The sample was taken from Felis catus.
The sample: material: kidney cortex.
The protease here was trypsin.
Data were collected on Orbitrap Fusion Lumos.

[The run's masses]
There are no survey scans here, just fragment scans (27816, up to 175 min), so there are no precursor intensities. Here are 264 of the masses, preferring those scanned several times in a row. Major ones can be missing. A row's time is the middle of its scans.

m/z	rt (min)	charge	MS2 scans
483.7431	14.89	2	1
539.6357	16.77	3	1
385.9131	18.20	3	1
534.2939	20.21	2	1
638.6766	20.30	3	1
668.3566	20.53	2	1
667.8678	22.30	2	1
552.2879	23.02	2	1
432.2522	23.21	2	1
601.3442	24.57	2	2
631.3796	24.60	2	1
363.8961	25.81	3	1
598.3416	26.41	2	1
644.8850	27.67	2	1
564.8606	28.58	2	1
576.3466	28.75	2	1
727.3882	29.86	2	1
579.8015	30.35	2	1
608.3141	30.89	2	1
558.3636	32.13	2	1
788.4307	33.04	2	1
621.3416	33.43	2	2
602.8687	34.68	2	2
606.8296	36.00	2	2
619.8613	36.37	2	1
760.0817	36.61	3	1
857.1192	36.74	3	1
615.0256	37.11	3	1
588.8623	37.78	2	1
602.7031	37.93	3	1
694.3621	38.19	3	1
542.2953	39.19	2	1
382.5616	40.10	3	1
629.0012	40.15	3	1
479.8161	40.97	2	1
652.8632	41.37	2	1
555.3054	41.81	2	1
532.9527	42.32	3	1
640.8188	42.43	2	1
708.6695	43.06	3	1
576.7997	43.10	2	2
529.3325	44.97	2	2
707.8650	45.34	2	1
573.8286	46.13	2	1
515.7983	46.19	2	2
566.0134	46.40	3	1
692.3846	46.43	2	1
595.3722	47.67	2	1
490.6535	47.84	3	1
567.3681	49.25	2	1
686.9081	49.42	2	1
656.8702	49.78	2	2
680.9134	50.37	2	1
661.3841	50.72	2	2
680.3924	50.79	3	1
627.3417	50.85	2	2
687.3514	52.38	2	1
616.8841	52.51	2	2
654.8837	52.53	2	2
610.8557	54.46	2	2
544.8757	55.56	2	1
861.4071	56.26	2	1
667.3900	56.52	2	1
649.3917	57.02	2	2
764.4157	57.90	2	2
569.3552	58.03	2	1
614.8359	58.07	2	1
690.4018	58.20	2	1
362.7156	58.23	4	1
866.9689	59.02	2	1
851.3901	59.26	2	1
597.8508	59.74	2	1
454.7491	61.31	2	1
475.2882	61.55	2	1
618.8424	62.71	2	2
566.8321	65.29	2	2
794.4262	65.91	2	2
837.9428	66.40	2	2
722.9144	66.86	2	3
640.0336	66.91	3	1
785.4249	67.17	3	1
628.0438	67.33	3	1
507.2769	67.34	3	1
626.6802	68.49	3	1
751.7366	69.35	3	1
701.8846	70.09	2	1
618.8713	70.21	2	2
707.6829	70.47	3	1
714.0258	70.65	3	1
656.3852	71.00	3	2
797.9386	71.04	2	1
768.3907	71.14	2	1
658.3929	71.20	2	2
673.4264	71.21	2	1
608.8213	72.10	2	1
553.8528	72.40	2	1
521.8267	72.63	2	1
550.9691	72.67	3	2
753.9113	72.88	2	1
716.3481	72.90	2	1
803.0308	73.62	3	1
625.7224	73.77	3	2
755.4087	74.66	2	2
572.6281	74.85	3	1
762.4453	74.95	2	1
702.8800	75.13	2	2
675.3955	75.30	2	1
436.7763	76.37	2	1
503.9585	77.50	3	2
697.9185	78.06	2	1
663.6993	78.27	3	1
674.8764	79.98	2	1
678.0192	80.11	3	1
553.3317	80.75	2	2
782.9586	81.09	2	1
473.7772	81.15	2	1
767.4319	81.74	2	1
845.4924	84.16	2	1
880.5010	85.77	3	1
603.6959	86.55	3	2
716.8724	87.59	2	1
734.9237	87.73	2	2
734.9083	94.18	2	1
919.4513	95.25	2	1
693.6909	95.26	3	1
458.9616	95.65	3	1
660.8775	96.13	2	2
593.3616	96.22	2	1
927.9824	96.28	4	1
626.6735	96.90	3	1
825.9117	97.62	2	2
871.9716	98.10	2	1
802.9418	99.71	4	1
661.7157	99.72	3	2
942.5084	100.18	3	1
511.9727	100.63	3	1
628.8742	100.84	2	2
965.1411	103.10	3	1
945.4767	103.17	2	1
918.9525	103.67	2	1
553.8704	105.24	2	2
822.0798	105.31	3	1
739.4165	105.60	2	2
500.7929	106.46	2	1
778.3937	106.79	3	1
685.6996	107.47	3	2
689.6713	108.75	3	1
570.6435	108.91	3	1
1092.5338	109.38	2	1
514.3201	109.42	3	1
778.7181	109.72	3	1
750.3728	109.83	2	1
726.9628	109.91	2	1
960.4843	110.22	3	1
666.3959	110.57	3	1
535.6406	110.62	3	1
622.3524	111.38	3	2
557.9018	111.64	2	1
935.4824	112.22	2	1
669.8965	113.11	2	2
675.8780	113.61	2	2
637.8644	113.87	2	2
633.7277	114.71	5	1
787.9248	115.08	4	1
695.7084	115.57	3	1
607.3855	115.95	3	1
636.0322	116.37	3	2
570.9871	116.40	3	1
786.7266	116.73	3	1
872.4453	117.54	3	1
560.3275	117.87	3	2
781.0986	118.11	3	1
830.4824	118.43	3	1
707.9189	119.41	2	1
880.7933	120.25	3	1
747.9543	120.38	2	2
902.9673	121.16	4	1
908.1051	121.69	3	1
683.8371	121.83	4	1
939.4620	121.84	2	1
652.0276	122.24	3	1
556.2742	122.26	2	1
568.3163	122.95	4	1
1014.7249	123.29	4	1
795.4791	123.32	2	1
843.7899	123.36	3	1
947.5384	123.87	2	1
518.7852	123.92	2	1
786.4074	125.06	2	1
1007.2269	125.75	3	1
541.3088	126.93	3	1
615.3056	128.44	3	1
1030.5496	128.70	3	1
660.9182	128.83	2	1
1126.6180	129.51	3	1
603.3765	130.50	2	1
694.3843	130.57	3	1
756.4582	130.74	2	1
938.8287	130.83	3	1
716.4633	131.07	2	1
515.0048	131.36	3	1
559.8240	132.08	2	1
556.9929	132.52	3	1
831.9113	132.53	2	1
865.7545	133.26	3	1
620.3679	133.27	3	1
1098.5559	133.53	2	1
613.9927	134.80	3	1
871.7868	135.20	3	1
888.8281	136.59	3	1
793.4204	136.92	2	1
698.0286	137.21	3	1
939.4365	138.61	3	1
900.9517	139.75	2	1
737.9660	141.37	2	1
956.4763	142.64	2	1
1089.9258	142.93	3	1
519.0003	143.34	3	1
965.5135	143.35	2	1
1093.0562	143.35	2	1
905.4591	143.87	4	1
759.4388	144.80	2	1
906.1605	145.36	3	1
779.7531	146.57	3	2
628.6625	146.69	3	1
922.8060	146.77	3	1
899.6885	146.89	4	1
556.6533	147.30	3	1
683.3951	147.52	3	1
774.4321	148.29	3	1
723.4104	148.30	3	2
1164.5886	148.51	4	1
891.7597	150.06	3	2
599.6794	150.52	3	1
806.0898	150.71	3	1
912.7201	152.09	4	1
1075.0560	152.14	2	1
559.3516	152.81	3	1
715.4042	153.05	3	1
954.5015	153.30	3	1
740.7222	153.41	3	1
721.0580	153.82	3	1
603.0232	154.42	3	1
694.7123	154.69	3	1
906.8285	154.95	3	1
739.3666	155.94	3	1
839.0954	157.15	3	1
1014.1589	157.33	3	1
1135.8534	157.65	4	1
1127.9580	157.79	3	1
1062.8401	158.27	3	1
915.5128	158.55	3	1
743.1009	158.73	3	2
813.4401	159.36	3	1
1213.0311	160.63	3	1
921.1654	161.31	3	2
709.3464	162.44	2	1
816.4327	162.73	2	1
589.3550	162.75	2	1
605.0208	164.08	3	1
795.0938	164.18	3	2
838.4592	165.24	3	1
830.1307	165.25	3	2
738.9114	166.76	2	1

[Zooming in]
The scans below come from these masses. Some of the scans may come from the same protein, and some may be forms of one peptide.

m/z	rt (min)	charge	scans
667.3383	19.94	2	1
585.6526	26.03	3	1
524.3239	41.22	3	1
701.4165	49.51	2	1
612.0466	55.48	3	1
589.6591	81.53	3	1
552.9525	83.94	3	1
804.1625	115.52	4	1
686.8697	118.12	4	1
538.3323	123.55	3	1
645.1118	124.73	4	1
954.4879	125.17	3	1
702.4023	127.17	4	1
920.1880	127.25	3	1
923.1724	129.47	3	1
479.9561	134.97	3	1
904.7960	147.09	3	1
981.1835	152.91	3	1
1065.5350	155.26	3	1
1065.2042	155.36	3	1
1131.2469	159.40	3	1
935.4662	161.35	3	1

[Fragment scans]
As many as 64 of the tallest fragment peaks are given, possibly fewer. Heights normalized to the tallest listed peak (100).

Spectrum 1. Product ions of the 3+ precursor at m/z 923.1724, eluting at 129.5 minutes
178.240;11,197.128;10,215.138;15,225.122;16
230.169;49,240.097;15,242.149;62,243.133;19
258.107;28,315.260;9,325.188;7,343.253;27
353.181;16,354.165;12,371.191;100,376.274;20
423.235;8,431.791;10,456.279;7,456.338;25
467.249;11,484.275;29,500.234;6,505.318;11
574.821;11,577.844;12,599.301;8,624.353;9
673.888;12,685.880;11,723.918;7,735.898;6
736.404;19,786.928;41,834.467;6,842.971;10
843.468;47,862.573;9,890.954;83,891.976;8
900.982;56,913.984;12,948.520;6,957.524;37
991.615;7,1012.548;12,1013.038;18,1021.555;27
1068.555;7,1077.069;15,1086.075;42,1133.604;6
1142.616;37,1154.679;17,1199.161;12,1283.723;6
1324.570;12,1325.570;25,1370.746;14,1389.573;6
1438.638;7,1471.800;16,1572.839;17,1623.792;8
Explained peaks: none made
First choice: no peptide assigned

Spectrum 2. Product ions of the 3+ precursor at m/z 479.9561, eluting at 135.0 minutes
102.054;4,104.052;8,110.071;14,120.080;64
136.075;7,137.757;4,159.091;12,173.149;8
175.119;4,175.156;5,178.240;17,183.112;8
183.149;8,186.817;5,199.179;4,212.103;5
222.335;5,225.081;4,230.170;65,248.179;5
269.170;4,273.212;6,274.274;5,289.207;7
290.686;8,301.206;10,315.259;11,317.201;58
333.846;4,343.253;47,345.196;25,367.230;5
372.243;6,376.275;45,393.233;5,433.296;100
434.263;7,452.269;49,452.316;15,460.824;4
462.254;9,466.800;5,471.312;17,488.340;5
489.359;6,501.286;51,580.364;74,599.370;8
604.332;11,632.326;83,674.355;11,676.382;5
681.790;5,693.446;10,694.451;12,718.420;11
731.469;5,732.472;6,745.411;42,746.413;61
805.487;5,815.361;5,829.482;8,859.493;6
Explained peaks:
- y1, 376.275
- y2, 433.296
- y3, 580.364
- y3^2, 290.686
- y4, 693.446
- b1, 301.206
- b2, 372.243
- b3, 501.286
- b4, 632.326
- b5, 745.411
- a1, 273.212
- a4, 604.332
- imm E, 102.054
- imm M, 104.052
- imm F, 120.080
- cleaved tag, 230.170
First choice: (tmt)-AAEMLIFGK(tmt)
How sure: secure

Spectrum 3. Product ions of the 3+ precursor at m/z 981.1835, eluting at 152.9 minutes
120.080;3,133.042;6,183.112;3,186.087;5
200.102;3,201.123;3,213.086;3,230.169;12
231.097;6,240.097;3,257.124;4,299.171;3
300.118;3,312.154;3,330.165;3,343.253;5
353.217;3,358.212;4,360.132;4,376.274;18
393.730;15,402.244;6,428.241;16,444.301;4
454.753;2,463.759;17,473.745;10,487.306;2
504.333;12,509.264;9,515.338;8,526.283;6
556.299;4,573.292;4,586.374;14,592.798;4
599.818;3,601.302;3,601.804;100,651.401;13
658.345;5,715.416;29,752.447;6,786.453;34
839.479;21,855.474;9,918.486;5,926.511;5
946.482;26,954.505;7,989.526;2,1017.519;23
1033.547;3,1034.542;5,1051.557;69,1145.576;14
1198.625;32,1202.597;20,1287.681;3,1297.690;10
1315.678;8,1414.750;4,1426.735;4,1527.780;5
Explained peaks:
- y1, 376.274
- y2, 504.333
- y3, 651.401
- y4, 752.447
- y5, 839.479
- y6, 954.505
- y7, 1051.557
- y7^2, 526.283
- y8, 1198.625
- y8^2, 599.818
- y9, 1297.690
- y10, 1426.735
- y11, 1527.780
- b1, 343.253
- b2, 444.301
- b3, 515.338
- b4, 586.374
- b5, 715.416
- b6, 786.453
- b7, 946.482
- b8, 1017.519
- b9, 1145.576
- b10, 1202.597
- b11, 1315.678
- b12, 1414.750
- y2-17, 487.306
- y7-18, 1033.547
- y16-18^2, 989.526
- a7, 918.486
- a11, 1287.681
- VT-18 internal, 183.112
- QG internal, 186.087
- AQ internal, 200.102
- VT internal, 201.123
- PD internal, 213.086
- TE internal, 231.097
- AQG internal, 257.124
- QGL internal, 299.171
- PDS internal, 300.118
- VTE-18 internal, 312.154
- VTE internal, 330.165
- C(cam)AQ internal, 360.132
- imm F, 120.080
- imm C(cam), 133.042
- cleaved tag, 230.169
First choice: (tmt)-ITAAEAC(cam)AQGLVTEVFPDSTFQK(tmt)
How sure: secure

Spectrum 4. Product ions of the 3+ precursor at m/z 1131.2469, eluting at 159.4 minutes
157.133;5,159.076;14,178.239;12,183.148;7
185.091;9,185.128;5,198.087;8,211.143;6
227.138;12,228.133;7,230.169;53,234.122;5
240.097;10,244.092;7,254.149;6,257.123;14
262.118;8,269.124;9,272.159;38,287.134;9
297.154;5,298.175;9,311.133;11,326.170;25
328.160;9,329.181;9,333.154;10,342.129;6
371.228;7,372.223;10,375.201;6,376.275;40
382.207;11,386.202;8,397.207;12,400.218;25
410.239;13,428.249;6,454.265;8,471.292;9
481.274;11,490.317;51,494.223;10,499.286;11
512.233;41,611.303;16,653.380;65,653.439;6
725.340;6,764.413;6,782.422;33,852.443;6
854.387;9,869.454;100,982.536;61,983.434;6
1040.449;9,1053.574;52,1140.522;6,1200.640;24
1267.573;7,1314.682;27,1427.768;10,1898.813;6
Explained peaks:
- y1, 376.275
- y2, 490.317
- y3, 653.380
- y4, 782.422
- y5, 869.454
- y6, 982.536
- y7, 1053.574
- y8, 1200.640
- y9, 1314.682
- y10, 1427.768
- b2, 159.076
- b3, 272.159
- b4, 371.228
- b5, 428.249
- b6, 499.286
- y4-18, 764.413
- b3-18, 254.149
- b5-18, 410.239
- b6-18, 481.274
- a6, 471.292
- AL-28 internal, 157.133
- PL-28 internal, 183.148
- AL internal, 185.128
- PL internal, 211.143
- VQ internal, 228.133
- NF-28 internal, 234.122
- NE internal, 244.092
- QQ internal, 257.123
- NF internal, 262.118
- PLD internal, 326.170
- QQA internal, 328.160
- NFA internal, 333.154
- LNF internal, 375.201
- APLD internal, 397.207
- PLDAD internal, 512.233
- PLDADV internal, 611.303
- cleaved tag, 230.169
First choice: SALVGAPLDADVNEEGVQQALNFALSEYNK(tmt)
How sure: secure

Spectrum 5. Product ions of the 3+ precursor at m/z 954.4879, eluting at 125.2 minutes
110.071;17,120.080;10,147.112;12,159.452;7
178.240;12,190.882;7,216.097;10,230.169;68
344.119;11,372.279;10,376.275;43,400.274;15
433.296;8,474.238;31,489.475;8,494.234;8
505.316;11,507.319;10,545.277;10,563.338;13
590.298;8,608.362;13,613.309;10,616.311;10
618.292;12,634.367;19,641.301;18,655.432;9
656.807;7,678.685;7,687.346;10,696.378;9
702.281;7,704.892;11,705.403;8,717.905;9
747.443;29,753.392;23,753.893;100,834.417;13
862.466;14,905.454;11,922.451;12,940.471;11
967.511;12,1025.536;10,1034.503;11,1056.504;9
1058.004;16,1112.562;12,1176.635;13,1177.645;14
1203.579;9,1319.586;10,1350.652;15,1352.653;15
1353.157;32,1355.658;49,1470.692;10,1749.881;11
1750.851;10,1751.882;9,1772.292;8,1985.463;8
Explained peaks:
- y1, 376.275
- y2, 505.316
- y3, 634.367
- y4, 747.443
- y5, 862.466
- y6, 1025.536
- y7, 1112.562
- y9, 1355.658
- y10, 1470.692
- b2, 474.238
- b3, 545.277
- b4, 616.311
- b5, 687.346
- b6, 834.417
- b7, 905.454
- b8, 1034.503
- b9^2, 696.378
- b10^2, 753.893
- b12, 1749.881
- b15^2, 1058.004
- imm F, 120.080
- cleaved tag, 230.169
First choice: (tmt)-EDAAAFAEK(tmt)N(deam)GWSYDIEEK(tmt)
How sure: secure

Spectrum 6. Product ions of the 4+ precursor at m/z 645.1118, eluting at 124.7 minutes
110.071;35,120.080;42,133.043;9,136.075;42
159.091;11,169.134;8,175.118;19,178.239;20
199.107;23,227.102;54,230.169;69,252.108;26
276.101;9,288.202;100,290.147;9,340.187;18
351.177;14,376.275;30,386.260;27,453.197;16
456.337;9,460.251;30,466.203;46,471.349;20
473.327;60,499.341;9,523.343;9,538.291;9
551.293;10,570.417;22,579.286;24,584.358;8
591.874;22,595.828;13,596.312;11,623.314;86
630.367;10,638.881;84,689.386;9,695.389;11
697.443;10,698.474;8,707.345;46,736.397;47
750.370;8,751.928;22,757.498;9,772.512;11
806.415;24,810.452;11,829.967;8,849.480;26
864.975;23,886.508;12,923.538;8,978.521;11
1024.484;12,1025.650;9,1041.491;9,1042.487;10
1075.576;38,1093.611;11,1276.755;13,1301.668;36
Explained peaks:
- y1, 175.118
- y2, 288.202
- y4, 460.251
- y5, 623.314
- y6, 736.397
- y7, 849.480
- y8, 978.521
- y9, 1075.576
- y9^2, 538.291
- y11, 1301.668
- y12^2, 829.967
- y13^2, 886.508
- b2, 252.108
- b3, 351.177
- b4, 466.203
- b5, 579.286
- b5^2, 290.147
- b6, 707.345
- b7, 806.415
- b9, 1276.755
- b9^2, 638.881
- b11^2, 751.928
- b13^2, 864.975
- b9-17^2, 630.367
- a5, 551.293
- PE-28 internal, 199.107
- PE internal, 227.102
- PEL internal, 340.187
- PEPE internal, 453.197
- LK(tmt) internal, 471.349
- VLK(tmt) internal, 570.417
- K(tmt)PE internal, 584.358
- LK(tmt)PE internal, 697.443
- QVLK(tmt) internal, 698.474
- imm H, 110.071
- imm Y, 136.075
- cleaved tag, 230.169
First choice: HNVDLQVLK(tmt)PEPELLYGDLR
How sure: secure

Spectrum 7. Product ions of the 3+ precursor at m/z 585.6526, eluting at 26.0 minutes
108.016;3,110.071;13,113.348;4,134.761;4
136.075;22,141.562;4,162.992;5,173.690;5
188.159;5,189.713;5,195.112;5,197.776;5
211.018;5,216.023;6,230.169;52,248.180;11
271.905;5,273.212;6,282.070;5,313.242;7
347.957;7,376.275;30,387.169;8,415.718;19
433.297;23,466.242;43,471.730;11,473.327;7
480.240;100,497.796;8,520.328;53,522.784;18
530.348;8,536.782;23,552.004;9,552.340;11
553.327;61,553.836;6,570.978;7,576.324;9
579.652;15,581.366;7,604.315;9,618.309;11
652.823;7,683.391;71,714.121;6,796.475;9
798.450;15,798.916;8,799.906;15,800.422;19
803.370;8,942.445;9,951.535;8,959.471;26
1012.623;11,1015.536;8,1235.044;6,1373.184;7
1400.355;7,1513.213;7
Explained peaks:
- y1, 376.275
- y2, 433.297
- y3, 520.328
- y4, 683.391
- y5, 796.475
- b5^2, 415.718
- b6, 959.471
- b6^2, 480.240
- b7^2, 536.782
- b8^2, 618.309
- b6-17, 942.445
- b6-17^2, 471.730
- b9-18^2, 652.823
- precursor-18^3, 579.652
- imm Y, 136.075
- cleaved tag, 230.169
First choice: (tmt)-RDNTNEIYSGK(tmt)
How sure: secure

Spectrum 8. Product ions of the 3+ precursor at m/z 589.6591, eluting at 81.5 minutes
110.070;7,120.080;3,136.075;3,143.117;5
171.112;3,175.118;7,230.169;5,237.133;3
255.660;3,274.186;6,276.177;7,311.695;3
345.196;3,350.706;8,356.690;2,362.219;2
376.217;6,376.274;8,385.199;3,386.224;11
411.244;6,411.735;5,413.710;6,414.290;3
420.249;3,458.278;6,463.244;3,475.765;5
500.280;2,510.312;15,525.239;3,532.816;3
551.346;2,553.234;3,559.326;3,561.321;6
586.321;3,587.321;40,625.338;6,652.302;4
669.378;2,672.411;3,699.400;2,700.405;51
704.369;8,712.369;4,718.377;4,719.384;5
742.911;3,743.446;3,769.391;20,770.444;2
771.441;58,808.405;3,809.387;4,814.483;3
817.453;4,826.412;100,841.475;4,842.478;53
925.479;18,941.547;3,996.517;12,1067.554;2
Explained peaks:
- y1, 175.118
- y2, 274.186
- y3, 411.244
- y4, 510.312
- y4^2, 255.660
- y5, 625.338
- y6, 712.369
- y6^2, 356.690
- y7, 769.391
- y7^2, 385.199
- y8, 826.412
- y8^2, 413.710
- y9, 925.479
- y9^2, 463.244
- y10, 996.517
- y11, 1067.554
- b1, 345.196
- b2, 458.278
- b3, 587.321
- b4, 700.405
- b5, 771.441
- b6, 842.478
- b7, 941.547
- y8-18, 808.405
- y8-17, 809.387
- a3, 559.326
- a4, 672.411
- a5, 743.446
- a6, 814.483
- AV-28 internal, 143.117
- AV internal, 171.112
- VH internal, 237.133
- imm H, 110.070
- cleaved tag, 230.169
First choice: (tmt)-DLELAAVGGSDVHVR
How sure: secure

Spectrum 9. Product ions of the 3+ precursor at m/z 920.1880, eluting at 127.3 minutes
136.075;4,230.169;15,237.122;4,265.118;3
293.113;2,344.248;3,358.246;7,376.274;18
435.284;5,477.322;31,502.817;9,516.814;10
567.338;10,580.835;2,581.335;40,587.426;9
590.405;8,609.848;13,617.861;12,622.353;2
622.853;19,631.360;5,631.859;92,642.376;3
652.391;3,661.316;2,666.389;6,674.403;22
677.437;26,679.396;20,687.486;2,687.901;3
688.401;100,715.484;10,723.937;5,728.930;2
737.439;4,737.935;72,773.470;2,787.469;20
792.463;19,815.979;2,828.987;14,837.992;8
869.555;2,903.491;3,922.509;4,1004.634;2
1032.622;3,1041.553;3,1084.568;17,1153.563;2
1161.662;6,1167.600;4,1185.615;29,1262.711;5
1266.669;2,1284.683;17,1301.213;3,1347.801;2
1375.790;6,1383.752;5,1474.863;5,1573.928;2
Explained peaks:
- y1, 376.274
- y2, 477.322
- y3, 590.405
- y4, 677.437
- y5, 792.463
- y7, 1084.568
- y8, 1185.615
- y9, 1284.683
- y10, 1383.752
- b1, 587.426
- b2, 715.484
- b2^2, 358.246
- b4, 869.555
- b4^2, 435.284
- b5, 1032.622
- b5^2, 516.814
- b6, 1161.662
- b6^2, 581.335
- b7, 1262.711
- b7^2, 631.859
- b8, 1375.790
- b8^2, 688.401
- b9, 1474.863
- b9^2, 737.935
- b10, 1573.928
- b10^2, 787.469
- b11^2, 837.992
- b14^2, 1041.553
- y6-18, 903.491
- y8-18, 1167.600
- y9-18, 1266.669
- b7-18^2, 622.853
- b8-18^2, 679.396
- b9-18^2, 728.930
- b11-18^2, 828.987
- a2, 687.486
- a8, 1347.801
- TY-28 internal, 237.122
- TY internal, 265.118
- YE internal, 293.113
- PGYETL internal, 661.316
- imm Y, 136.075
- cleaved tag, 230.169
First choice: (tmt)-K(tmt)QPGYETLVVTYEDSITK(tmt)
How sure: secure

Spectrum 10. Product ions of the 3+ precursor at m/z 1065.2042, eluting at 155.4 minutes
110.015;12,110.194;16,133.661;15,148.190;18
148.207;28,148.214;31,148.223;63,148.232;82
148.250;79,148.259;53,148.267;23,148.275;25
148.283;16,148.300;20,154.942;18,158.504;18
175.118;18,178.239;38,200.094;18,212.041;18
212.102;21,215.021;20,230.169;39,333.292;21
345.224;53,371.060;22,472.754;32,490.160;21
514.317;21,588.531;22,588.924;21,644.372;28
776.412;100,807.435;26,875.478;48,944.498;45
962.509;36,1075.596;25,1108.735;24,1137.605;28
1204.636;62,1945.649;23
Explained peaks:
- y1, 175.118
- y3, 345.224
- y6, 644.372
- y7, 807.435
- b3, 514.317
- b5, 776.412
- b6, 875.478
- b7, 962.509
- b8, 1075.596
- b9, 1204.636
- b7-18, 944.498
- GPG internal, 212.102
- cleaved tag, 230.169
First choice: (tmt)-GLNFDVSLEVGQGPGAGDDTEVYIADLGR
How sure: probable

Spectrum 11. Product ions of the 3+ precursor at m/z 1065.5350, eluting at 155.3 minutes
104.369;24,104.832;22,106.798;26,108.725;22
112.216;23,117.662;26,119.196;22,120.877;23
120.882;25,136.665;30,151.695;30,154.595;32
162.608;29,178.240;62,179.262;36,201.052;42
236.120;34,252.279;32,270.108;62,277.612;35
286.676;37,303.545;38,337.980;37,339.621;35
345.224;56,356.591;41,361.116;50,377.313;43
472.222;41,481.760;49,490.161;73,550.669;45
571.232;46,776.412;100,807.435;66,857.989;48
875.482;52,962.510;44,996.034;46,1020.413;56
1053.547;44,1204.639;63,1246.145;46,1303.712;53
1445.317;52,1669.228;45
Explained peaks:
- y3, 345.224
- y7, 807.435
- b5, 776.412
- b6, 875.482
- b7, 962.510
- b9, 1204.639
- b10, 1303.712
First choice: (tmt)-GLNFDVSLEVGQGPGAGDDTEVYIADLGR picked at isotope +1
How sure: probable

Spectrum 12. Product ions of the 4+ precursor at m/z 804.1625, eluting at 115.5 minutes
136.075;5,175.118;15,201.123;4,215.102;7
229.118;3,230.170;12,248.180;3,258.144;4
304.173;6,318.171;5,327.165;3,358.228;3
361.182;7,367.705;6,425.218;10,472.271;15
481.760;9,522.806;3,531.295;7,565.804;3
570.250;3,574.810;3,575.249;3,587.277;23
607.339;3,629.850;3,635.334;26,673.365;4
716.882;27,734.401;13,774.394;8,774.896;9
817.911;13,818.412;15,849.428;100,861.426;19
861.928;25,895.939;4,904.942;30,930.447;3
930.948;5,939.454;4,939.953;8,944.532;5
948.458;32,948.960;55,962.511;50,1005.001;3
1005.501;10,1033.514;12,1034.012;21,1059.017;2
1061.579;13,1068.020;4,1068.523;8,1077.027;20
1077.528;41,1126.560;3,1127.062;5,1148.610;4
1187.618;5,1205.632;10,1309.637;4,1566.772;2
Explained peaks:
- y1, 175.118
- y3, 361.182
- y5, 587.277
- y6, 944.532
- y9^2, 629.850
- y10^2, 673.365
- y11^2, 716.882
- y12^2, 774.394
- y13^2, 817.911
- y14^2, 861.426
- y15^2, 904.942
- y16^2, 948.458
- y17^2, 1005.001
- y18^2, 1033.514
- y19^2, 1077.027
- y20^2, 1126.560
- b1, 358.228
- b2, 472.271
- b3, 635.334
- b4, 734.401
- b5, 849.428
- b6, 962.511
- b7, 1061.579
- b8, 1148.610
- b9, 1205.632
- y5-17, 570.250
- y15-18^2, 895.939
- y16-18^2, 939.454
- y16-17^2, 939.953
- y19-18^2, 1068.020
- y19-17^2, 1068.523
- b9-18, 1187.618
- a3, 607.339
- LS internal, 201.123
- VD internal, 215.102
- DL internal, 229.118
- SGL internal, 258.144
- imm Y, 136.075
- cleaved tag, 230.170
- y12^2 isotope, 774.896
- y13^2 isotope, 818.412
- y14^2 isotope, 861.928
- y16^2 isotope, 948.960
- y18^2 isotope, 1034.012
- y19^2 isotope, 1077.528
- y20^2 isotope, 1127.062
First choice: (tmt)-QNYVDLVSGLSSSSDSSSQVK(tmt)PEADR
How sure: secure

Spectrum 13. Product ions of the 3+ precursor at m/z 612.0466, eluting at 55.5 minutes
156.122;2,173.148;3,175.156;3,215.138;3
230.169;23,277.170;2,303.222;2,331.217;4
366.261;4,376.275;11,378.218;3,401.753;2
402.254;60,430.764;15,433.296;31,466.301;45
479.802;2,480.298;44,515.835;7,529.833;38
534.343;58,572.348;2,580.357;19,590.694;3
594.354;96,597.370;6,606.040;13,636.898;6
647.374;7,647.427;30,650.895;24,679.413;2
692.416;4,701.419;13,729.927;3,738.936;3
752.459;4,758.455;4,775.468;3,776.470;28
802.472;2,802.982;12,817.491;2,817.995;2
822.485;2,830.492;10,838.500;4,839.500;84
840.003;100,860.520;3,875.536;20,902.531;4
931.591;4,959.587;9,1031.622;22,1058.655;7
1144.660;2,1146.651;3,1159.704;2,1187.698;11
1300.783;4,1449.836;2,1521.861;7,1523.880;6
Explained peaks:
- y1, 376.275
- y2, 433.296
- y3, 534.343
- y4, 647.427
- y5, 776.470
- y6, 875.536
- y8, 1031.622
- y9, 1146.651
- y10^2, 752.459
- b1, 331.217
- b3^2, 402.254
- b4, 860.520
- b4^2, 430.764
- b5, 959.587
- b5^2, 480.298
- b6, 1058.655
- b6^2, 529.833
- b7, 1187.698
- b7^2, 594.354
- b8, 1300.783
- b8^2, 650.895
- b9^2, 701.419
- b10^2, 729.927
- y5-18, 758.455
- b9-18^2, 692.416
- a1, 303.222
- a5, 931.591
- a7, 1159.704
- precursor-18^3, 606.040
- IT internal, 215.138
- cleaved tag, 230.169
First choice: (tmt)-TK(tmt)DGVVEITGK(tmt)
How sure: secure

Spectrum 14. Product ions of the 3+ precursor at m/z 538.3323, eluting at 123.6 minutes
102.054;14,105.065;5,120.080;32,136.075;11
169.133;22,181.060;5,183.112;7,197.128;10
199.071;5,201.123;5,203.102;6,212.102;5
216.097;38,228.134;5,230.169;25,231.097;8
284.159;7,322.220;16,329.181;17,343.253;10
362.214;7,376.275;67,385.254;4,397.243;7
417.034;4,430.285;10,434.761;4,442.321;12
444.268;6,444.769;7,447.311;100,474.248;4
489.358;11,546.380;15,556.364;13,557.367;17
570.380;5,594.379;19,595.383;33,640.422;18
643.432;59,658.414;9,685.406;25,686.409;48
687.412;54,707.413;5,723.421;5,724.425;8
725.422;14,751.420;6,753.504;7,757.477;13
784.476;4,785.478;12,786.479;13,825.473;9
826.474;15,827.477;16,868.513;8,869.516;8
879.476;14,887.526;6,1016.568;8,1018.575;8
Explained peaks:
- y1, 376.275
- y2, 447.311
- y3, 546.380
- y4, 643.432
- y4^2, 322.220
- y5, 757.477
- b2, 216.097
- b3, 329.181
- y2-17, 430.285
- b2-17, 199.071
- b7-18, 725.422
- cleaved tag, 230.169
First choice: SQIISLTLNPVAK(tmt)
How sure: secure

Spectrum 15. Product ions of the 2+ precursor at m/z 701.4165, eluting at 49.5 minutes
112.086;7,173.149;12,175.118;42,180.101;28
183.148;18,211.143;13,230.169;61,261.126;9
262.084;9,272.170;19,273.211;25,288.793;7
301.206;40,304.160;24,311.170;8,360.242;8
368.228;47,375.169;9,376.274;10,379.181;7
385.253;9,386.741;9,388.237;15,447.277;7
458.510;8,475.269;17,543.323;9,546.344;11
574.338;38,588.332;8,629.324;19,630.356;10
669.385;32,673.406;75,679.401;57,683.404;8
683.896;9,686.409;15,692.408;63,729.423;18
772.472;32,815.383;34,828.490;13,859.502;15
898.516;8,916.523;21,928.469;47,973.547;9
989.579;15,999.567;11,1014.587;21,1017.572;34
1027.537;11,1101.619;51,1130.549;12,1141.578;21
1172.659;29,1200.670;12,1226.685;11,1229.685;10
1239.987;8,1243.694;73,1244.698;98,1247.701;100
Explained peaks:
- y1, 175.118
- y3, 385.253
- y5, 543.323
- y6, 630.356
- y7, 729.423
- y8, 828.490
- y10, 1014.587
- y11, 1101.619
- b1, 301.206
- b2, 388.237
- b3, 475.269
- b4, 574.338
- b5, 673.406
- b6, 772.472
- b7, 859.502
- b8, 916.523
- b9, 1017.572
- y3-17, 368.228
- b8-18, 898.516
- b9-18, 999.567
- a1, 273.211
- a2, 360.242
- a3, 447.277
- a4, 546.344
- a9, 989.579
- precursor-18^2, 692.408
- PI-28 internal, 183.148
- PI internal, 211.143
- imm R-17, 112.086
- cleaved tag, 230.169
First choice: (tmt)-ASSVVVSGTPIR
How sure: secure

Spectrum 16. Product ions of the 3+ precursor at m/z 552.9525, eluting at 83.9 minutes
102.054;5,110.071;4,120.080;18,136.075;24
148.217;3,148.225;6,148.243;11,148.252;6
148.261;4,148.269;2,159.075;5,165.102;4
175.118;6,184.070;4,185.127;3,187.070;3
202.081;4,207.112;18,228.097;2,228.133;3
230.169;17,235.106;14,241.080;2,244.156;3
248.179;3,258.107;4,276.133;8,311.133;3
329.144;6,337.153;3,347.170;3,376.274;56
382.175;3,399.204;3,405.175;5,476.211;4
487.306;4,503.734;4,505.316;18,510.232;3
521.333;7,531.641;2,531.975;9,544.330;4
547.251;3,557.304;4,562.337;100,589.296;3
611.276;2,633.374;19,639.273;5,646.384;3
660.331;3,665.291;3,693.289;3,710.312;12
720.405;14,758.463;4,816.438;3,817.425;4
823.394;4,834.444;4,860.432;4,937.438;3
Explained peaks:
- y1, 376.274
- y2, 505.316
- y3, 562.337
- y4, 633.374
- y5, 720.405
- y6, 834.444
- b2, 235.106
- b3, 382.175
- b4, 510.232
- b5, 639.273
- b6, 710.312
- b7, 823.394
- b8, 937.438
- y2-18, 487.306
- y2-18^2, 244.156
- y3-18, 544.330
- y6-18, 816.438
- y6-17, 817.425
- b6-17, 693.289
- a2, 207.112
- a5, 611.276
- SA internal, 159.075
- NS-18 internal, 184.070
- AL internal, 185.127
- GE internal, 187.070
- NS internal, 202.081
- LN internal, 228.133
- QE internal, 258.107
- FQ internal, 276.133
- QEA-18 internal, 311.133
- QEA internal, 329.144
- AFQ internal, 347.170
- FQE internal, 405.175
- AFQE internal, 476.211
- imm E, 102.054
- imm F, 120.080
- imm Y, 136.075
- cleaved tag, 230.169
First choice: YAFQEALNSAGEK(tmt)
How sure: secure

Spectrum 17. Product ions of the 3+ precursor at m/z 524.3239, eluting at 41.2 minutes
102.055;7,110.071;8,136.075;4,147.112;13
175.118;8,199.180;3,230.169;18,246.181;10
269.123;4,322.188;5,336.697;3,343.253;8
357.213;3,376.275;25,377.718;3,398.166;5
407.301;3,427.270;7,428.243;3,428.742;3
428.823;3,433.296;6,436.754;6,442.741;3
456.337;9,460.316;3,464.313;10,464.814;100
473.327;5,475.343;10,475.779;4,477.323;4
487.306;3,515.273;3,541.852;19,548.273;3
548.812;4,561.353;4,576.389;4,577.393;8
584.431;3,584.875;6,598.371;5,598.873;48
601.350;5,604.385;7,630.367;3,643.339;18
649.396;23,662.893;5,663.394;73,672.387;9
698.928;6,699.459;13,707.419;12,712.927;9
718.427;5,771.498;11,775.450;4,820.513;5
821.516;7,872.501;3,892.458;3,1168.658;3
Explained peaks:
- y1, 376.275
- y2, 475.343
- y3, 604.385
- y4, 718.427
- y5, 775.450
- y6, 872.501
- y6^2, 436.754
- b3, 584.431
- b4, 699.459
- b6^2, 427.270
- b8^2, 548.812
- y6-17^2, 428.243
- b7-17^2, 475.779
- a2, 199.180
- imm E, 102.055
- cleaved tag, 230.169
- y6-17^2 isotope, 428.742
First choice: LLK(tmt)DPGNEVK(tmt)
How sure: probable

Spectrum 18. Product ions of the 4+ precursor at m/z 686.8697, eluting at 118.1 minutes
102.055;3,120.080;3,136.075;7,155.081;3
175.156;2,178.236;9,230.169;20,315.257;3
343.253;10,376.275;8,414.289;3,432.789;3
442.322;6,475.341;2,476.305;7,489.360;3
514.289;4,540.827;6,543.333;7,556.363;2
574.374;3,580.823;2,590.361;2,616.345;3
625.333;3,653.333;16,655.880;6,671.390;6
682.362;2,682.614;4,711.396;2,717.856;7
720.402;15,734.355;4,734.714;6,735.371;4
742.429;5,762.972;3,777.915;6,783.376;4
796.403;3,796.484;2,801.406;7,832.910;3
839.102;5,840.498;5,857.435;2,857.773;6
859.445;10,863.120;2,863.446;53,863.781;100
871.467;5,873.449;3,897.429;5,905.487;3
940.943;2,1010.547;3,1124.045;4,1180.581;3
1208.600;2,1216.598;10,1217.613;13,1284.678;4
Explained peaks:
- y1, 376.275
- y3^2, 432.789
- y4^2, 476.305
- y5^2, 540.827
- y6^2, 590.361
- y7^2, 655.880
- y8^2, 720.402
- y9^2, 777.915
- y10^2, 859.445
- y11^3, 625.333
- y14^3, 734.714
- y16^3, 801.406
- b1, 343.253
- b2, 414.289
- b3, 543.333
- b4, 671.390
- b5, 742.429
- b6, 871.467
- b7^2, 514.289
- b9^2, 653.333
- b10^2, 717.856
- b11^2, 783.376
- b12^2, 832.910
- b13^2, 897.429
- b14^2, 940.943
- y8-18^2, 711.396
- b7-17, 1010.547
- a1, 315.257
- precursor-18^4, 682.362
- precursor-17^4, 682.614
- imm E, 102.055
- imm Y, 136.075
- cleaved tag, 230.169
First choice: (tmt)-LAEQAERYDEMVESMK(tmt)K(tmt)
How sure: secure

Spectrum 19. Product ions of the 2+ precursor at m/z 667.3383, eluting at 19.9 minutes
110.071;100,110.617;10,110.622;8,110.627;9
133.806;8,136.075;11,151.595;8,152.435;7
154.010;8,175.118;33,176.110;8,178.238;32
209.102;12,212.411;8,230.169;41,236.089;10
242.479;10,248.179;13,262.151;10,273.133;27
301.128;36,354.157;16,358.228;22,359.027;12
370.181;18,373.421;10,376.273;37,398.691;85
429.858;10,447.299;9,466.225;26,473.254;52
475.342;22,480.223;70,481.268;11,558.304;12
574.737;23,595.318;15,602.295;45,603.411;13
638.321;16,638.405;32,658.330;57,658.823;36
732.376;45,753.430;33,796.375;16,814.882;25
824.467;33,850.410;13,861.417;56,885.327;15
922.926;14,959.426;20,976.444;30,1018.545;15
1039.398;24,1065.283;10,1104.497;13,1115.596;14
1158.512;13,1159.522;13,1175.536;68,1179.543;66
Explained peaks:
- y1, 175.118
- y2, 262.151
- y5, 595.318
- y6, 732.376
- y7, 861.417
- y8, 976.444
- b1, 358.228
- b2, 473.254
- b3, 602.295
- b4^2, 370.181
- b5, 796.375
- b5^2, 398.691
- b6^2, 480.223
- precursor-18^2, 658.330
- precursor-17^2, 658.823
- imm H, 110.071
- imm Y, 136.075
- cleaved tag, 230.169
First choice: (tmt)-QDEHGYISR
How sure: secure

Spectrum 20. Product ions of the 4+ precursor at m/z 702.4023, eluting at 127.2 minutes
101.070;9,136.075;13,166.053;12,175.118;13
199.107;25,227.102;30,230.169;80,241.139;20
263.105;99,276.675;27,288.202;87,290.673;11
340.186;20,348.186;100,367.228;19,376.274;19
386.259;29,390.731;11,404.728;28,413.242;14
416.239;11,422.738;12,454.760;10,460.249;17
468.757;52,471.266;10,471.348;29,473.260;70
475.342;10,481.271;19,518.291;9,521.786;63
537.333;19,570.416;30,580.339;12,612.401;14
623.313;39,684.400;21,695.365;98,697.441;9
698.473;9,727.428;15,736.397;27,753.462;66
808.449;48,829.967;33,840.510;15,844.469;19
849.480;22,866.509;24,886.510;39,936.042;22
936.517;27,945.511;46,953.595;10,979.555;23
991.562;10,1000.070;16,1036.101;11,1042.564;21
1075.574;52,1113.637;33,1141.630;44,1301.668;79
Relative to scan 6, this peptide measures about 229.16 Da heavier. The peaks in common include scan 6's y4, y5, y6, y7, y9, y11, y12^2 and y13^2. Moved by the same mass, divided by the ion's charge: scan 6's b2 to 481.271, b3 to 580.339, b4 to 695.365, b5 to 808.449, b5^2 to 404.728.
Explained peaks:
- y1, 175.118
- y2, 288.202
- y4, 460.249
- y5, 623.313
- y6, 736.397
- y7, 849.480
- y9, 1075.574
- y11, 1301.668
- y12^2, 829.967
- y13^2, 886.510
- y14^2, 936.042
- y15^2, 1000.070
- b1, 367.228
- b2, 481.271
- b2^2, 241.139
- b3, 580.339
- b3^2, 290.673
- b4, 695.365
- b4^2, 348.186
- b5, 808.449
- b5^2, 404.728
- b6^2, 468.757
- b7^2, 518.291
- b9^2, 753.462
- b11^2, 866.509
- b13^2, 979.555
- b14^2, 1036.101
- y7-18^2, 416.239
- y15-17^2, 991.562
- PE-28 internal, 199.107
- PE internal, 227.102
- PEL internal, 340.186
- LK(tmt) internal, 471.348
- VLK(tmt) internal, 570.416
- LK(tmt)PE internal, 697.441
- QVLK(tmt) internal, 698.473
- imm Q, 101.070
- imm Y, 136.075
- cleaved tag, 230.169
First choice: (tmt)-HNVDLQVLK(tmt)PEPELLYGDLR
How sure: secure
Probable second peptide in the scan: (tmt)-TVSGVNGPLVILDHVK(tmt), charge 3, m/z 702.76; its peaks: y1 376.274, y2 475.342, y3 612.401, y4 727.428, y5 840.510, b7 844.469, y6 953.595

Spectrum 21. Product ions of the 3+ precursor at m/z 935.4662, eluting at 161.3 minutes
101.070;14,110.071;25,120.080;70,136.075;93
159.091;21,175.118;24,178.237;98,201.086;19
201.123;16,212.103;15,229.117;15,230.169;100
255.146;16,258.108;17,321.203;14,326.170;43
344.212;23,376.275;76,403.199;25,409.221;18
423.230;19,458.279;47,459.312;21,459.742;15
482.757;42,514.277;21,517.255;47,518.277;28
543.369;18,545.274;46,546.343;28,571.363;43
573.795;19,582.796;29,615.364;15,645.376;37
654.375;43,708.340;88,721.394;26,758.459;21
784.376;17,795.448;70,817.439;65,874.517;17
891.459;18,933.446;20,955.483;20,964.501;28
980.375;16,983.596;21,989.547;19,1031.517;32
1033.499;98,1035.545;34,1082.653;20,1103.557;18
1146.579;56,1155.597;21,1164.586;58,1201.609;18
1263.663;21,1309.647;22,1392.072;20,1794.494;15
Explained peaks:
- y1, 376.275
- b3, 545.274
- b4, 708.340
- b7, 1033.499
- b8, 1146.579
- b9, 1309.647
- PID internal, 326.170
- imm Y, 136.075
- cleaved tag, 230.169
First choice: (tmt)-AEDYPIDLYYLM(ox)DLSYSMK(tmt)
How sure: uncertain
Other possibilities: (tmt)-AEDYPIDLYYLMDLSYSM(ox)K(tmt), uncertain
The fragments leave the site open.

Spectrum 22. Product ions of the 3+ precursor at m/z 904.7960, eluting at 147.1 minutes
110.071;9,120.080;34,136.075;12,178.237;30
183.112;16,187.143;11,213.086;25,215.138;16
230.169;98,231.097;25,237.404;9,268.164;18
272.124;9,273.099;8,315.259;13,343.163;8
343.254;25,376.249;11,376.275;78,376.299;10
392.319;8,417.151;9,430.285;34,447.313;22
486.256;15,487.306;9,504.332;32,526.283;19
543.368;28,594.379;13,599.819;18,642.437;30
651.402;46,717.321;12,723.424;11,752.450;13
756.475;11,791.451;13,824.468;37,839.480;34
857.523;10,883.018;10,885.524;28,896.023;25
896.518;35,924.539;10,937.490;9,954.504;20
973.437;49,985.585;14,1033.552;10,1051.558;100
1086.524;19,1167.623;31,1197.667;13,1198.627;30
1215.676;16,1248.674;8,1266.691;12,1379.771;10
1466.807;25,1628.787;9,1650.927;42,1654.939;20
Against scan 3, this peptide measures about 229.16 Da lighter. Recurring here: that scan's y3, y4, y5, y6, y7, y7^2, y8 and y8^2. Moved by the same mass: scan 3's b2 to 215.138, b5 to 486.256, b7 to 717.321, b10 to 973.437, b11 to 1086.524.
Explained peaks:
- y1, 376.275
- y2, 504.332
- y3, 651.402
- y4, 752.450
- y5, 839.480
- y6, 954.504
- y7, 1051.558
- y7^2, 526.283
- y8, 1198.627
- y8^2, 599.819
- b2, 215.138
- b5, 486.256
- b7, 717.321
- b10, 973.437
- b11, 1086.524
- y2-17, 487.306
- y7-18, 1033.552
- b3-18, 268.164
- a2, 187.143
- PD internal, 213.086
- TE internal, 231.097
- AAE internal, 272.124
- C(cam)AQG internal, 417.151
- imm F, 120.080
- cleaved tag, 230.169
First choice: ITAAEAC(cam)AQGLVTEVFPDSTFQK(tmt)
How sure: secure

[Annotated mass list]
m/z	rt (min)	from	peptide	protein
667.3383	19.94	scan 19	(tmt)-QDEHGYISR	HSPB1
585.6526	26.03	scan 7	(tmt)-RDNTNEIYSGK(tmt)	ITGB1
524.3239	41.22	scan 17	LLK(tmt)DPGNEVK(tmt)	ECI2
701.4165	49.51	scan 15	(tmt)-ASSVVVSGTPIR	FAH
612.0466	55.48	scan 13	(tmt)-TK(tmt)DGVVEITGK(tmt)	HSPB1
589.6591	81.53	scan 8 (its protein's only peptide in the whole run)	(tmt)-DLELAAVGGSDVHVR	MECR (rests on one peptide)
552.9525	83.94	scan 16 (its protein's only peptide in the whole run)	YAFQEALNSAGEK(tmt)	Thioredoxin domain-containing protein (A0ABI7Z5B6) (rests on one peptide)
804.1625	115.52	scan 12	(tmt)-QNYVDLVSGLSSSSDSSSQVK(tmt)PEADR	ECI2
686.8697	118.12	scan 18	(tmt)-LAEQAERYDEMVESMK(tmt)K(tmt)	YWHAE
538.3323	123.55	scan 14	SQIISLTLNPVAK(tmt)	PIGR
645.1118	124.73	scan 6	HNVDLQVLK(tmt)PEPELLYGDLR	PIGR
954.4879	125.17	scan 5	(tmt)-EDAAAFAEK(tmt)N(deam)GWSYDIEEK(tmt)	NDUFS4
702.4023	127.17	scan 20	(tmt)-HNVDLQVLK(tmt)PEPELLYGDLR	PIGR
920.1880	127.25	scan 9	(tmt)-K(tmt)QPGYETLVVTYEDSITK(tmt)	ECI2
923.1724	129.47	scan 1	no label	-
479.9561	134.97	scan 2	(tmt)-AAEMLIFGK(tmt)	ECI2
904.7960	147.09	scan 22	ITAAEAC(cam)AQGLVTEVFPDSTFQK(tmt)	ECI2
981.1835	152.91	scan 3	(tmt)-ITAAEAC(cam)AQGLVTEVFPDSTFQK(tmt)	ECI2
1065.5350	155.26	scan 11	(tmt)-GLNFDVSLEVGQGPGAGDDTEVYIADLGR picked at isotope +1	PIGR
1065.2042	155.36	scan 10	(tmt)-GLNFDVSLEVGQGPGAGDDTEVYIADLGR	PIGR
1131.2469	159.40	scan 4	SALVGAPLDADVNEEGVQQALNFALSEYNK(tmt)	CST3
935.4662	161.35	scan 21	(tmt)-AEDYPIDLYYLM(ox)DLSYSMK(tmt) (site uncertain)	ITGB1

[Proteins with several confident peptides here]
- Scans 2, 3, 9, 12, 17 and 22: 5 peptides of Enoyl-CoA delta isomerase 2 (ECI2, A0ABI8A2R4). These scans cover residues 118-127, 174-217, 384-392 and 394-416 of its 482 residues.
- Scans 6, 10, 11, 14 and 20: 3 peptides of Polymeric immunoglobulin receptor (PIGR, A0ABI7W8F2). These scans cover residues 118-146, 231-250 and 523-535 of its 760 residues.
- Scans 7 and 21: 2 peptides of Integrin beta-1 (ITGB1, P53713). These scans cover residues 138-156 and 541-551 of its 798 residues.
- Scans 13 and 19: 2 peptides of Heat shock protein beta-1 (HSPB1, M3WWP2). These scans cover residues 113-123 and 128-136 of its 205 residues.